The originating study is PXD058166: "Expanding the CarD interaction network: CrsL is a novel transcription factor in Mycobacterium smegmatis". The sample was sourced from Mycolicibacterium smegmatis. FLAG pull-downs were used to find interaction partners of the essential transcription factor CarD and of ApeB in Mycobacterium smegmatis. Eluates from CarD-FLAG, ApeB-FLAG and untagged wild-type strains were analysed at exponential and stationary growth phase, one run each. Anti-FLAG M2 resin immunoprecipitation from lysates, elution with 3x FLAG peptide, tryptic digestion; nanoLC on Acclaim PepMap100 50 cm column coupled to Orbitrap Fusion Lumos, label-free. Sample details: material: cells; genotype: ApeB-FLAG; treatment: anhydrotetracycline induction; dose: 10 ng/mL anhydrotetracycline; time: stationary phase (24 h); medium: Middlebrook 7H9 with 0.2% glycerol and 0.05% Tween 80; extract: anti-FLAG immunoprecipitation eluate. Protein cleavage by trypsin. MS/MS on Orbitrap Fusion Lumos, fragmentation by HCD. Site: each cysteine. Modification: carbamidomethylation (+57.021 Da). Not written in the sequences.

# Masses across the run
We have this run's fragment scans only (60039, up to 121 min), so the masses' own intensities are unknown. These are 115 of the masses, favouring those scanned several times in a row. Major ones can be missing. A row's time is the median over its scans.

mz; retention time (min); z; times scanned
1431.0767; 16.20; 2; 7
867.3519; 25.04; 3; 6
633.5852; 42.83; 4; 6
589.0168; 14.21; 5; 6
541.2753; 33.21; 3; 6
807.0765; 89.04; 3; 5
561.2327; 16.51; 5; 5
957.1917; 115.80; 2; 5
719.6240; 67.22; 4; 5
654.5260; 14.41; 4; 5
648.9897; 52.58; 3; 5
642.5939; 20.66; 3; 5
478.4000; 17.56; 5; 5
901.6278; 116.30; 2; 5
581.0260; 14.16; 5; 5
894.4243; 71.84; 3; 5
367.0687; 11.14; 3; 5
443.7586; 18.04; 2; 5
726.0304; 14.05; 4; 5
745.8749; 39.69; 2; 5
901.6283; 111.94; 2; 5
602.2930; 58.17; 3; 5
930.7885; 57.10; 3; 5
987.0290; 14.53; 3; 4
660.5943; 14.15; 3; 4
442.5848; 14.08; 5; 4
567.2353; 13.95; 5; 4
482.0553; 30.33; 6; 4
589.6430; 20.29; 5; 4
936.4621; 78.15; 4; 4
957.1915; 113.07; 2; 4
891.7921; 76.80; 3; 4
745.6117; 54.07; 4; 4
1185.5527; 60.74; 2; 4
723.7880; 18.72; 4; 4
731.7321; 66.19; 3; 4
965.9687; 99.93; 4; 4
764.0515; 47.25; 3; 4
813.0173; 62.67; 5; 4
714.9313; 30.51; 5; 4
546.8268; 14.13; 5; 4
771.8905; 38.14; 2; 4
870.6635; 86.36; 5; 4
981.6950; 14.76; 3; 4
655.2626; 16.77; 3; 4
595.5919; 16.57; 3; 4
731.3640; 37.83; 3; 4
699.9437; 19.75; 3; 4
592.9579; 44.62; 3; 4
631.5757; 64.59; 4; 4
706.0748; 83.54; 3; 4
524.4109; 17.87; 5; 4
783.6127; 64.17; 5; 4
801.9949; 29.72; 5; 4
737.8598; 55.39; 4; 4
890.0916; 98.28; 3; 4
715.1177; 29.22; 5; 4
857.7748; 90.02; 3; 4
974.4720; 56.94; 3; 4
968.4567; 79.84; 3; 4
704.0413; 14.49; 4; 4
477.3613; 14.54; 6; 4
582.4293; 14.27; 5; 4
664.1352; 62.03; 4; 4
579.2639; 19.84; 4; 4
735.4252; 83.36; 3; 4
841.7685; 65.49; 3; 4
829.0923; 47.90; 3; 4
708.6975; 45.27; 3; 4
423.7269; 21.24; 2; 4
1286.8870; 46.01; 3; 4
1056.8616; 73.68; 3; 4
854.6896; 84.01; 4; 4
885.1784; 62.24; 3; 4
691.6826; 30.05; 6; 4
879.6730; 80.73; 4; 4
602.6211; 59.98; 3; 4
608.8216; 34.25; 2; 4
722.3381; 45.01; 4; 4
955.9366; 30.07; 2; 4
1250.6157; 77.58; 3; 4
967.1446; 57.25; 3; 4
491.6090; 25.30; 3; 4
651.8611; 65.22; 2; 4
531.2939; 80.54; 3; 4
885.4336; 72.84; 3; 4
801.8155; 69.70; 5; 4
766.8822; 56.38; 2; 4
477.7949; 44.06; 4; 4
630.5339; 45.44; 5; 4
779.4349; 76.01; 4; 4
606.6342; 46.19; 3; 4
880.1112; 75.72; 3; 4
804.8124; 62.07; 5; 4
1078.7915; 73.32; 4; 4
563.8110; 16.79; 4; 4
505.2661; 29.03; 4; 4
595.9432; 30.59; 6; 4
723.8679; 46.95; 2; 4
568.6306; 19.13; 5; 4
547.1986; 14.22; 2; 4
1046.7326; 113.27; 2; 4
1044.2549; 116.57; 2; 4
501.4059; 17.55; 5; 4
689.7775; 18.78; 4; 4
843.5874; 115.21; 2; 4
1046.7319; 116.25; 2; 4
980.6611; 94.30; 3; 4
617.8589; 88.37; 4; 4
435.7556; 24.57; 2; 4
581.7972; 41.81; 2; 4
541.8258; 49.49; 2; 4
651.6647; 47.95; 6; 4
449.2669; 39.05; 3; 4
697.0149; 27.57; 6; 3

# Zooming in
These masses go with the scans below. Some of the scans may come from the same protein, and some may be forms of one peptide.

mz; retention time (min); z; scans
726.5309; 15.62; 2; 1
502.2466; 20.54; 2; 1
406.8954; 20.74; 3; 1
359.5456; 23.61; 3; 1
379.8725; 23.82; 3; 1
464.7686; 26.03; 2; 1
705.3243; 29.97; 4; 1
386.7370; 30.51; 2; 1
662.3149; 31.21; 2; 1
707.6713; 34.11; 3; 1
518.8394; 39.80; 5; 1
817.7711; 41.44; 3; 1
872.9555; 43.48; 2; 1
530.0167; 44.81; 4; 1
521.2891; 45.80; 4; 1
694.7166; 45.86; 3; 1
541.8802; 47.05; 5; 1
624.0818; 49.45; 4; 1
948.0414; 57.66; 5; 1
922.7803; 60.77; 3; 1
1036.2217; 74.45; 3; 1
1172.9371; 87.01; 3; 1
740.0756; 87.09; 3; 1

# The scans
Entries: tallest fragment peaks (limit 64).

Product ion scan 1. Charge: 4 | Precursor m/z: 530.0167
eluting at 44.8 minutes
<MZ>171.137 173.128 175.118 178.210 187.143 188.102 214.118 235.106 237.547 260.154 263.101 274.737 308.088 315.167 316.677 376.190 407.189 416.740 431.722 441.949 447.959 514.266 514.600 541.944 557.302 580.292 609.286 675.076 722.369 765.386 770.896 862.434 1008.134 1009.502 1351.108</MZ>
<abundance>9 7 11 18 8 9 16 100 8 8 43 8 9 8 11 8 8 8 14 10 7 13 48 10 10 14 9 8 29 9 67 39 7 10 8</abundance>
Best hit: DFVNTPPSHLFPDEFAKR (prob. 0.90)
From: Probable cytosol aminopeptidase (pepA, A0R069)
Ion assignments: 175.118 -> y1, 214.118 -> internal VN, 235.106 -> a2, 263.101 -> b2, 315.167 -> internal VNT, 316.677 -> y5-H2O 2+, 431.722 -> y7 2+, 514.266 -> y13 3+, 722.369 -> y12 2+, 765.386 -> y6, 770.896 -> y13 2+, 862.434 -> y7, 1009.502 -> y8

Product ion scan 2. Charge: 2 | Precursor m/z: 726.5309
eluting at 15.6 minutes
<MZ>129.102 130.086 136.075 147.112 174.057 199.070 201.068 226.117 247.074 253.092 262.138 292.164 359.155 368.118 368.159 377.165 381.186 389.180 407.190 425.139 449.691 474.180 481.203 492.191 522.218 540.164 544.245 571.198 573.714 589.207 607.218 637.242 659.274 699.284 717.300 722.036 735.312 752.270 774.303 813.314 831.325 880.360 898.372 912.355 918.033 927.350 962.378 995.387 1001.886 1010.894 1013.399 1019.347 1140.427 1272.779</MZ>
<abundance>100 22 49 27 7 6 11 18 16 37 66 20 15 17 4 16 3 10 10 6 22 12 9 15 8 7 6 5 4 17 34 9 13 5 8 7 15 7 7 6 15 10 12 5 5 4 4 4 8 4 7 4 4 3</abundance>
Best hit: unknown

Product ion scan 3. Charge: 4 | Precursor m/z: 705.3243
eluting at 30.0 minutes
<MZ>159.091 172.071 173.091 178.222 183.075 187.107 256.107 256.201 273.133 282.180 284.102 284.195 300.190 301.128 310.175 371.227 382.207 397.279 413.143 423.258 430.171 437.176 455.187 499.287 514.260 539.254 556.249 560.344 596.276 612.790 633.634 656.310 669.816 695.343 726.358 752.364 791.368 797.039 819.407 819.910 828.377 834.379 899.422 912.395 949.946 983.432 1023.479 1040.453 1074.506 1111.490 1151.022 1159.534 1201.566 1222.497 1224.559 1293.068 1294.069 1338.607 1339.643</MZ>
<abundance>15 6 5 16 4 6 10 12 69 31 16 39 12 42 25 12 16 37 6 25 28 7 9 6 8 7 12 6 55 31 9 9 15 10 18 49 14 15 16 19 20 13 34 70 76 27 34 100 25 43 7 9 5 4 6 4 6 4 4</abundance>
Best hit: NWEAGNTFTCSVLHEGLHNHHTEK (prob. 0.90)
Ion assignments: 159.091 -> immonium W, 273.133 -> a2, 282.180 -> internal SVL-H2O, 284.102 -> b2-NH3, 300.190 -> internal SVL, 301.128 -> b2, 413.143 -> b3-NH3, 430.171 -> b3, 514.260 -> y4, 633.634 -> y16 3+, 669.816 -> y11 2+, 726.358 -> y12 2+, 797.039 -> y21 3+, 819.407 -> y14 2+, 819.910 -> y14 2+ isotope, 899.422 -> y15 2+, 949.946 -> y16 2+, 1023.479 -> y17 2+, 1151.022 -> y20-NH3 2+, 1159.534 -> y20 2+, 1201.566 -> y10

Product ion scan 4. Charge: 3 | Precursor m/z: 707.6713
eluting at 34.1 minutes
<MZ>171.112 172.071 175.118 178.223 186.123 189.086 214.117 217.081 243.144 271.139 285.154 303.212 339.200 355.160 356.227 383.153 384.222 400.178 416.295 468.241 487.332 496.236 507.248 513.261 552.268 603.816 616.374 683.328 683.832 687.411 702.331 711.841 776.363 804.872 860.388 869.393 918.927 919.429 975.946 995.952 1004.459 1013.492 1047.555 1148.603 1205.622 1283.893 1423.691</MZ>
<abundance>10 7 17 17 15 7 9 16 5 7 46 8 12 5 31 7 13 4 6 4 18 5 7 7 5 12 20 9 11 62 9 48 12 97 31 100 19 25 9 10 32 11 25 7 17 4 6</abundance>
Best hit: IGNVEGEGCGTCSIAEALKR (prob. 0.99)
From: Penicillin-binding protein 1A (ponA1, A0R7G2)
Ion assignments: 171.112 -> b2, 172.071 -> internal GN, 175.118 -> y1, 186.123 -> internal NV-CO, 214.117 -> internal NV, 271.139 -> internal GNV, 285.154 -> b3, 303.212 -> y2, 356.227 -> a4, 384.222 -> b4, 400.178 -> internal GNVE, 416.295 -> y3, 487.332 -> y4, 496.236 -> b5-NH3, 513.261 -> b5, 552.268 -> b6-H2O, 616.374 -> y5, 683.328 -> y12 2+, 683.832 -> y12 2+ isotope, 687.411 -> y6, 711.841 -> y13 2+, 776.363 -> y14 2+, 804.872 -> y15 2+, 860.388 -> y16-H2O 2+, 869.393 -> y16 2+, 918.927 -> y17 2+, 919.429 -> y17 2+ isotope, 975.946 -> y18 2+, 995.952 -> y19-NH3 2+, 1004.459 -> y19 2+, 1047.555 -> y9, 1148.603 -> y10, 1205.622 -> y11

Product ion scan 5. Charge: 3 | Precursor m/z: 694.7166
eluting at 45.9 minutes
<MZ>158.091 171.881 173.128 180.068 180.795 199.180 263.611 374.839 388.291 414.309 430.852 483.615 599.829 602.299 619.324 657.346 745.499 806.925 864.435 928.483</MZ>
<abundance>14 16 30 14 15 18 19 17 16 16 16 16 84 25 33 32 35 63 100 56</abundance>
Best hit: LLKDWLDARPAEVGLTER (prob. 0.90)
From: CalR9 protein (MSMEI_5112, I7GDS5)
Ion assignments: 158.091 -> y1-NH3, 199.180 -> a2, 599.829 -> y11 2+, 619.324 -> y16 3+, 657.346 -> y12 2+, 806.925 -> y14 2+, 864.435 -> y15 2+, 928.483 -> y16 2+

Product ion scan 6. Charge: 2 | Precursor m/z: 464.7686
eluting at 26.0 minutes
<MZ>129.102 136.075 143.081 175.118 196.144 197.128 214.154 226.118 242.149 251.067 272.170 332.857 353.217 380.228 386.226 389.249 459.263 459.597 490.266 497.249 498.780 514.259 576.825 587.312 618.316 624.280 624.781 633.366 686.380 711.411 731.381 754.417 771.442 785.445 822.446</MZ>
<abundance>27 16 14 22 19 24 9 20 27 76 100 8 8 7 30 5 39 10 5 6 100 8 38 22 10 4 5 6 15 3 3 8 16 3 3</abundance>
Best hit: AAVVSIDPR as its M+1 isotope (prob. 0.99)
From: Penicillin-binding protein 1A (ponA1, A0R7G2)
Ion assignments: 143.081 -> b2, 175.118 -> y1, 214.154 -> a3, 242.149 -> b3, 272.170 -> y2, 587.312 -> y5, 686.380 -> y6, 785.445 -> y7

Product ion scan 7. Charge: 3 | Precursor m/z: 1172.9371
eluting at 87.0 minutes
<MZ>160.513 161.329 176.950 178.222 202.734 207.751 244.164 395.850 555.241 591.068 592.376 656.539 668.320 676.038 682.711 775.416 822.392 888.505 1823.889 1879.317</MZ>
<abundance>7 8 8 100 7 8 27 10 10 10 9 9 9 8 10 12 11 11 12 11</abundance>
Best hit: QVTNELLDLFDINEQTLNTEGLQITTTIDPK (prob. 0.60)
From: Penicillin-binding protein 1A (ponA1, A0R7G2), if the peptide is right
Ion assignments: 244.164 -> y2, 555.241 -> b5-NH3, 668.320 -> b6-NH3, 775.416 -> y7, 888.505 -> y8

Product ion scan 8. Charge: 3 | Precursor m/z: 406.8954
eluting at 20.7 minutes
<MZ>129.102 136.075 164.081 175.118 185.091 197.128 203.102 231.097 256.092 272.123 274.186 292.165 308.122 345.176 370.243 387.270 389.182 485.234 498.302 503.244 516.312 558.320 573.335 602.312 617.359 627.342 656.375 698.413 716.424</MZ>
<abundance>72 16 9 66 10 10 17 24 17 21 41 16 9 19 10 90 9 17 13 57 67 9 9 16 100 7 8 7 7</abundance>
Best hit: TKDSAVTELVR (prob. 0.99)
From: PknH-like extracellular domain-containing protein (MSMEI_4483, I7G5L3)
Ion assignments: 175.118 -> y1, 203.102 -> internal TE-CO, 231.097 -> internal TE, 274.186 -> y2, 345.176 -> b3, 370.243 -> y3-NH3, 387.270 -> y3, 485.234 -> b5-H2O, 498.302 -> y4-H2O, 503.244 -> b5, 516.312 -> y4, 602.312 -> b6, 617.359 -> y5, 698.413 -> y6-H2O, 716.424 -> y6

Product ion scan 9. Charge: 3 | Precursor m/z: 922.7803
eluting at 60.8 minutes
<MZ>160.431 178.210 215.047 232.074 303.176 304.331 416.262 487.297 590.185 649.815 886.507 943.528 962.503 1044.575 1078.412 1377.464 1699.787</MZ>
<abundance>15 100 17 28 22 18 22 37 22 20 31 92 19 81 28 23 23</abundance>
Best hit: ACEDNPDYLIETSTLTGAQTVALGAR (prob. 0.90)
From: Probable cytosol aminopeptidase (pepA, A0R069)
Ion assignments: 232.074 -> b2, 303.176 -> y3, 416.262 -> y4, 487.297 -> y5, 590.185 -> b5, 886.507 -> y9, 943.528 -> y10, 1044.575 -> y11, 1078.412 -> b9

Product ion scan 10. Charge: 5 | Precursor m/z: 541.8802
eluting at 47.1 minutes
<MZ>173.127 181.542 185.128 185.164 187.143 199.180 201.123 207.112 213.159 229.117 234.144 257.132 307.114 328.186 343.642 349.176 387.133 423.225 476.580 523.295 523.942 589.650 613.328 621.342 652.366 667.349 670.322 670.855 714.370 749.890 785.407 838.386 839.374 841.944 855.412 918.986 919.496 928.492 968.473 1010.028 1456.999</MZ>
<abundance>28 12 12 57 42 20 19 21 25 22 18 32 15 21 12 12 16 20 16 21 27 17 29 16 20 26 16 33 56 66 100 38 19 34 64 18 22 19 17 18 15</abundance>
Best hit: VLDMASAYATLAASGVYHKPHFVEK (prob. 0.90)
From: Penicillin-binding protein 1A (ponA1, A0R7G2)
Ion assignments: 185.128 -> internal LA, 185.164 -> a2, 201.123 -> internal LD-CO, 213.159 -> b2, 229.117 -> internal LD, 328.186 -> b3, 476.580 -> y12 3+, 523.942 -> y14 3+, 670.322 -> b7-H2O, 670.855 -> y11 2+, 714.370 -> y12 2+, 749.890 -> y13 2+, 785.407 -> y14 2+, 841.944 -> y15 2+, 918.986 -> y17-H2O 2+

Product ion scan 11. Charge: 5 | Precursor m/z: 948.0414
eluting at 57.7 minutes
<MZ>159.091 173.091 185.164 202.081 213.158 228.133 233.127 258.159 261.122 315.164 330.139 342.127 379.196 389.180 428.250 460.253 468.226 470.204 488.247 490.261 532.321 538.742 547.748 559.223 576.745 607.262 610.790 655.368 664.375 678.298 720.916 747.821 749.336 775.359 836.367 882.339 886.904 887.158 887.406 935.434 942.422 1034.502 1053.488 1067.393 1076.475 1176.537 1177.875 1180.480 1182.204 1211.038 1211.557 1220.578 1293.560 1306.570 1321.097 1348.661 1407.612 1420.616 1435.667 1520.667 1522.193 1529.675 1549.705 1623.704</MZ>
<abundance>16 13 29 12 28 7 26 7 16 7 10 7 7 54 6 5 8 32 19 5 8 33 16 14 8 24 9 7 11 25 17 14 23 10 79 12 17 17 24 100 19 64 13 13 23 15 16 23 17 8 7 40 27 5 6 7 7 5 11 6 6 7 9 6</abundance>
Best hit: unknown

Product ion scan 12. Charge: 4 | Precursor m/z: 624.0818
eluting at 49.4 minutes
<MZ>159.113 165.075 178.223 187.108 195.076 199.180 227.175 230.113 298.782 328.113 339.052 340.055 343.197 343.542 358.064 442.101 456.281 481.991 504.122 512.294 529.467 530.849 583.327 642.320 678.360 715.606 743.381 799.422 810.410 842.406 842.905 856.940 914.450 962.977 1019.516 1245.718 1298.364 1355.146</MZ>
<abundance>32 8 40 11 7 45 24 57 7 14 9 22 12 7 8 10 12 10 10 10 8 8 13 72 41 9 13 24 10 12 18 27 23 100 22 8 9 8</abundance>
Best hit: LLTQIPDDLEPDRAAYVASHLR (prob. 0.90)
From: CalR9 protein (MSMEI_5112, I7GDS5)
Ion assignments: 199.180 -> a2, 227.175 -> b2, 230.113 -> internal TQ, 328.113 -> internal PDD, 343.197 -> internal LTQ, 456.281 -> b4, 512.294 -> y4, 583.327 -> y5, 642.320 -> y17 3+, 678.360 -> y12 2+, 799.422 -> y14 2+, 856.940 -> y15 2+, 914.450 -> y16 2+, 962.977 -> y17 2+, 1019.516 -> y18 2+

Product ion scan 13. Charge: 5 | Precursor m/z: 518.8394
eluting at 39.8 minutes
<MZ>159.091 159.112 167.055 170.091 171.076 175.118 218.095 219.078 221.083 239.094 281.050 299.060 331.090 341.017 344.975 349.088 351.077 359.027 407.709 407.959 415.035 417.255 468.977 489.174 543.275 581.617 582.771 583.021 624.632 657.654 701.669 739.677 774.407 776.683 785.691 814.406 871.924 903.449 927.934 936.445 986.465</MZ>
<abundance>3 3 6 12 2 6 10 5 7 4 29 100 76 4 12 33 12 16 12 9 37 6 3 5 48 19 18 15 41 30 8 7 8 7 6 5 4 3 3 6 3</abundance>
Best hit: no confident match

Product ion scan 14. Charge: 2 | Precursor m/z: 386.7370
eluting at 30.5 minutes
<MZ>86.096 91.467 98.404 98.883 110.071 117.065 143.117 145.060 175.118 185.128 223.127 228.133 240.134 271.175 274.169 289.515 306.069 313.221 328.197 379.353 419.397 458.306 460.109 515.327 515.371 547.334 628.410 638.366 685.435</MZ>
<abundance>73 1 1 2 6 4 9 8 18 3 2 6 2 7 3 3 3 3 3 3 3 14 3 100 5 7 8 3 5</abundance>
Best hit: SGIGGLIR (prob. 0.99)
From: Penicillin-binding protein 1A (ponA1, A0R7G2)
Ion assignments: 86.096 -> immonium L/I, 117.065 -> a2, 145.060 -> b2, 175.118 -> y1, 228.133 -> internal GIG, 240.134 -> b3-H2O, 271.175 -> y2-NH3, 458.306 -> y4, 515.327 -> y5, 628.410 -> y6, 685.435 -> y7

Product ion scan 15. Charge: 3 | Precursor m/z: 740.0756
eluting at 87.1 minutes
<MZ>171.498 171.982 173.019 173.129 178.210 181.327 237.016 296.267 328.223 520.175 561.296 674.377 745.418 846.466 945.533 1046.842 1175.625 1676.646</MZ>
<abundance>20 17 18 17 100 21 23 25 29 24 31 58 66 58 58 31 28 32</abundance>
Best hit: LLTPAPFFDATVVTAIESGLR (prob. 0.90)
From: Probable cytosol aminopeptidase (pepA, A0R069)
Ion assignments: 328.223 -> b3, 561.296 -> y5, 674.377 -> y6, 745.418 -> y7, 846.466 -> y8, 945.533 -> y9

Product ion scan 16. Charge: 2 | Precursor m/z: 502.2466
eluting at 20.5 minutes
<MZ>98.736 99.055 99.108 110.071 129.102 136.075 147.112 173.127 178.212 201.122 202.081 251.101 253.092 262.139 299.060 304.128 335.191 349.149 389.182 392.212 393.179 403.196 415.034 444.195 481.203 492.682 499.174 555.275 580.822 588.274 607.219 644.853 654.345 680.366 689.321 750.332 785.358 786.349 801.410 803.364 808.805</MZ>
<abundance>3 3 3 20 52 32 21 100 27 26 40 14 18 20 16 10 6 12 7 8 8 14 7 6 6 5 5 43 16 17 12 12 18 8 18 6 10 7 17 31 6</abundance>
Best hit: SNFVYGSTK as its M+1 isotope (prob. 0.85)
From: Decaprenylphosphoryl-2-keto-beta-D-erythro-pentose reductase (dprE2, A0R610)
Ion assignments: 129.102 -> y1-H2O, 136.075 -> immonium Y, 147.112 -> y1, 202.081 -> b2, 335.191 -> y3, 349.149 -> b3, 392.212 -> y4, 555.275 -> y5, 654.345 -> y6, 801.410 -> y7

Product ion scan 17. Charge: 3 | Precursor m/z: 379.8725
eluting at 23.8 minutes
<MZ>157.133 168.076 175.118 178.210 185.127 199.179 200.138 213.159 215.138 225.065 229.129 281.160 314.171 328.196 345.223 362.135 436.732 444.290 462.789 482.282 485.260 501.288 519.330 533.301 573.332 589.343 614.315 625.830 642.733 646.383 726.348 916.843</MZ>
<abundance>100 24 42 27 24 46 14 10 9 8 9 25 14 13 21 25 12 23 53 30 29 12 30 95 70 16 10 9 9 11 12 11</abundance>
Best hit: ALNLEDHGLR (prob. 0.85)
From: Pyridine nucleotide-disulfide oxidoreductase domain-containing protein 2 (MSMEG_5400, A0R3A3)
Ion assignments: 157.133 -> a2, 175.118 -> y1, 185.127 -> b2, 281.160 -> b3-H2O, 328.196 -> y3-NH3, 345.223 -> y3, 482.282 -> y4, 726.348 -> y6

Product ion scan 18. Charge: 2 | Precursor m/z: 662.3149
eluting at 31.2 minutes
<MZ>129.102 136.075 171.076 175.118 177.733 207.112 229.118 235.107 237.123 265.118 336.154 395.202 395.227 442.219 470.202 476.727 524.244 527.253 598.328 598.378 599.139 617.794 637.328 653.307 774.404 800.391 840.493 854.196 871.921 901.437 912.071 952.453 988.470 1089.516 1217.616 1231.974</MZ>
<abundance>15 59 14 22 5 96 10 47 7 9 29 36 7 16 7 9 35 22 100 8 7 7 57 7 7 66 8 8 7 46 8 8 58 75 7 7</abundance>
Best hit: AYTSTYIEGYR (prob. 0.99)
From: CalR9 protein (MSMEI_5112, I7GDS5)
Ion assignments: 136.075 -> immonium Y, 175.118 -> y1, 207.112 -> a2, 235.107 -> b2, 237.123 -> internal YT-CO, 265.118 -> internal YT, 336.154 -> b3, 395.202 -> y3, 442.219 -> y7-H2O 2+, 617.794 -> y10-H2O 2+, 637.328 -> y5, 653.307 -> prec-H2O 2+, 901.437 -> y7, 988.470 -> y8, 1089.516 -> y9

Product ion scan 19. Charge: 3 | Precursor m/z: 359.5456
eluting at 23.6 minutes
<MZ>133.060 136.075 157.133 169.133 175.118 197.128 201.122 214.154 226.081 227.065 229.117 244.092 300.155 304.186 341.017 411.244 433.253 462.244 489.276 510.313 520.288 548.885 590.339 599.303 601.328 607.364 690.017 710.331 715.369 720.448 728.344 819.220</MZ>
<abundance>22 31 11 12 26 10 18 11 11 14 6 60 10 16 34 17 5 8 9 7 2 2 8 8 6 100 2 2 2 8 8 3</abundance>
Best hit: IDQIPVHVR (prob. 0.99)
From: Penicillin-binding protein 1A (ponA1, A0R7G2)
Ion assignments: 169.133 -> internal PV-CO, 175.118 -> y1, 197.128 -> internal PV, 201.122 -> a2, 229.117 -> b2, 244.092 -> internal DQ, 304.186 -> y5 2+, 411.244 -> y3, 433.253 -> internal PVHV, 510.313 -> y4, 590.339 -> y5-NH3, 607.364 -> y5, 720.448 -> y6

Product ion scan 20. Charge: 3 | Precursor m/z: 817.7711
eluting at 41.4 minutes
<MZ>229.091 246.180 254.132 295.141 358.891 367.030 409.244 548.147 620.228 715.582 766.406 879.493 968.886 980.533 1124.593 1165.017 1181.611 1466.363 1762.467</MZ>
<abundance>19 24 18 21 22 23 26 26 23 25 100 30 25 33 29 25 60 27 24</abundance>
Best hit: AIKNNLFGGGGLQGGSTITQQYVK (prob. 0.90)
From: Penicillin-binding protein 1A (ponA1, A0R7G2)
Ion assignments: 229.091 -> internal NN, 246.180 -> y2, 409.244 -> y3, 766.406 -> y6, 879.493 -> y7, 980.533 -> y8, 1124.593 -> y10, 1181.611 -> y11

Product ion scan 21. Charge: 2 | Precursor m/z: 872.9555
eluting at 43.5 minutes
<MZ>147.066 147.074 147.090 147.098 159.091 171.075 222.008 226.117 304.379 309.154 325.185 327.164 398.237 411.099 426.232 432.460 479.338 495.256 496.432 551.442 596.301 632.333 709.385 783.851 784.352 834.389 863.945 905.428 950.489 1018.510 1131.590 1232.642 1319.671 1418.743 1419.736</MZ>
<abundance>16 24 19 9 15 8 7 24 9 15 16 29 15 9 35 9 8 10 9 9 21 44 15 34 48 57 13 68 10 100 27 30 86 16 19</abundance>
Best hit: TPQVSTILASDGSEIAR (prob. 0.99)
From: Penicillin-binding protein 1A (ponA1, A0R7G2)
Ion assignments: 226.117 -> internal PQ, 309.154 -> b3-H2O, 325.185 -> internal PQV, 327.164 -> b3, 398.237 -> a4, 426.232 -> b4, 495.256 -> b5-H2O, 596.301 -> b6-H2O, 632.333 -> y6, 709.385 -> b7-H2O, 834.389 -> y8, 863.945 -> prec-H2O 2+, 905.428 -> y9, 1018.510 -> y10, 1131.590 -> y11, 1232.642 -> y12, 1319.671 -> y13, 1418.743 -> y14, 1419.736 -> y14 isotope

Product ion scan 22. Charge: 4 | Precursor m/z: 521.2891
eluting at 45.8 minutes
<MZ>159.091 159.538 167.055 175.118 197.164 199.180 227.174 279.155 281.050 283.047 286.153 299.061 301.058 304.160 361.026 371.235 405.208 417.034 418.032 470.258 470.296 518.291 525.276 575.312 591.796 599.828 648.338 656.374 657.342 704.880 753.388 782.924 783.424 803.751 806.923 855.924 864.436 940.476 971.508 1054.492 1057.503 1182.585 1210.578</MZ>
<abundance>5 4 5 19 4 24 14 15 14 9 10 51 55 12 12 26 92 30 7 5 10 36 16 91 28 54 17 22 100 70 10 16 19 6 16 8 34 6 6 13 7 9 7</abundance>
The same neutral mass as scan 5, at another charge and at about the same time. Shared peaks include scan 5's y11 2+, y12 2+, y14 2+ and y15 2+.
Best hit: LLKDWLDARPAEVGLTER (prob. 0.99)
From: CalR9 protein (MSMEI_5112, I7GDS5)
Ion assignments: 159.091 -> immonium W, 175.118 -> y1, 199.180 -> a2, 227.174 -> b2, 279.155 -> y5-H2O 2+, 286.153 -> y2-H2O, 304.160 -> y2, 405.208 -> y3, 470.258 -> b12 3+, 470.296 -> b4, 518.291 -> y4, 575.312 -> y5, 599.828 -> y11 2+, 648.338 -> y12-H2O 2+, 656.374 -> b5, 657.342 -> y12 2+, 704.880 -> b12 2+, 782.924 -> b14 2+, 783.424 -> b14 2+ isotope, 806.923 -> y14 2+, 855.924 -> y15-NH3 2+, 864.436 -> y15 2+, 971.508 -> y9

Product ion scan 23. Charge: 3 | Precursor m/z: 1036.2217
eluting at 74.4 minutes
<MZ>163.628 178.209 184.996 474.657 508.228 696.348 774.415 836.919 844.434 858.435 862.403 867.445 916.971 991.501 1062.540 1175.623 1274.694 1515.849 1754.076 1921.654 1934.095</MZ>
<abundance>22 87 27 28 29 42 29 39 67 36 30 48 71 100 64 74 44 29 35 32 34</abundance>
Best hit: QYLVNRPEIDYLTQVVIAFPSAELAEK (prob. 0.90)
From: PknH-like extracellular domain-containing protein (MSMEI_4483, I7G5L3)
Ion assignments: 696.348 -> b11 2+, 774.415 -> b6, 844.434 -> y8, 858.435 -> b14-H2O 2+, 867.445 -> b14 2+, 916.971 -> b15 2+, 991.501 -> y9, 1062.540 -> y10, 1175.623 -> y11, 1274.694 -> y12

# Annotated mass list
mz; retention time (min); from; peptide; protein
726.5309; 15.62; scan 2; no label; -
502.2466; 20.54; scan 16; SNFVYGSTK as its M+1 isotope; dprE2
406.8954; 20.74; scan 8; TKDSAVTELVR; PknH-like extracellular domain-containing protein (I7G5L3)
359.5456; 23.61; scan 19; IDQIPVHVR; ponA1
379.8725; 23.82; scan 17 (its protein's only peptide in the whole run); ALNLEDHGLR; Pyridine nucleotide-disulfide oxidoreductase domain-containing protein 2 (A0R3A3) (rests on one peptide)
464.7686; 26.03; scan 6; AAVVSIDPR as its M+1 isotope; ponA1
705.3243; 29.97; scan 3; NWEAGNTFTCSVLHEGLHNHHTEK; -
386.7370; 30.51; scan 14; SGIGGLIR; ponA1
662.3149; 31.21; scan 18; AYTSTYIEGYR; CalR9 protein (I7GDS5)
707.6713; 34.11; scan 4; IGNVEGEGCGTCSIAEALKR; ponA1
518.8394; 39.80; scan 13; no label; -
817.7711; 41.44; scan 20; AIKNNLFGGGGLQGGSTITQQYVK; ponA1
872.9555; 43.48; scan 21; TPQVSTILASDGSEIAR; ponA1
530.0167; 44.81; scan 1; DFVNTPPSHLFPDEFAKR; pepA
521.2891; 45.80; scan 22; LLKDWLDARPAEVGLTER; CalR9 protein (I7GDS5)
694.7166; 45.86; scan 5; LLKDWLDARPAEVGLTER; CalR9 protein (I7GDS5)
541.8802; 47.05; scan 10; VLDMASAYATLAASGVYHKPHFVEK; ponA1
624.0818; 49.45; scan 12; LLTQIPDDLEPDRAAYVASHLR; CalR9 protein (I7GDS5)
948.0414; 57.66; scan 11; no label; -
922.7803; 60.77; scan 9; ACEDNPDYLIETSTLTGAQTVALGAR; pepA
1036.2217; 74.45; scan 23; QYLVNRPEIDYLTQVVIAFPSAELAEK; PknH-like extracellular domain-containing protein (I7G5L3)
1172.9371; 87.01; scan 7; QVTNELLDLFDINEQTLNTEGLQITTTIDPK (uncertain); ponA1, if the peptide is right
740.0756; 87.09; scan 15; LLTPAPFFDATVVTAIESGLR; pepA

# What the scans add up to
- Scans 1, 9 and 15: 3 peptides of Probable cytosol aminopeptidase (pepA, A0R069). These scans cover residues 52-72, 205-222 and 379-404 of its 519 residues.
- Scans 4, 6, 10, 14, 19, 20 and 21: 7 peptides of Penicillin-binding protein 1A (ponA1, A0R7G2). These scans cover residues 107-123, 136-144, 169-192, 201-208, 391-399, 459-478 and 540-564 of its 785 residues. Scan 7 may belong here too.
- Scans 5, 12, 18 and 22: 3 peptides of CalR9 protein (MSMEI_5112, I7GDS5). These scans cover residues 147-168 and 444-472 of its 496 residues.
- Scans 8 and 23: 2 peptides of PknH-like extracellular domain-containing protein (MSMEI_4483, I7G5L3). These scans cover residues 218-244 and 328-338 of its 348 residues.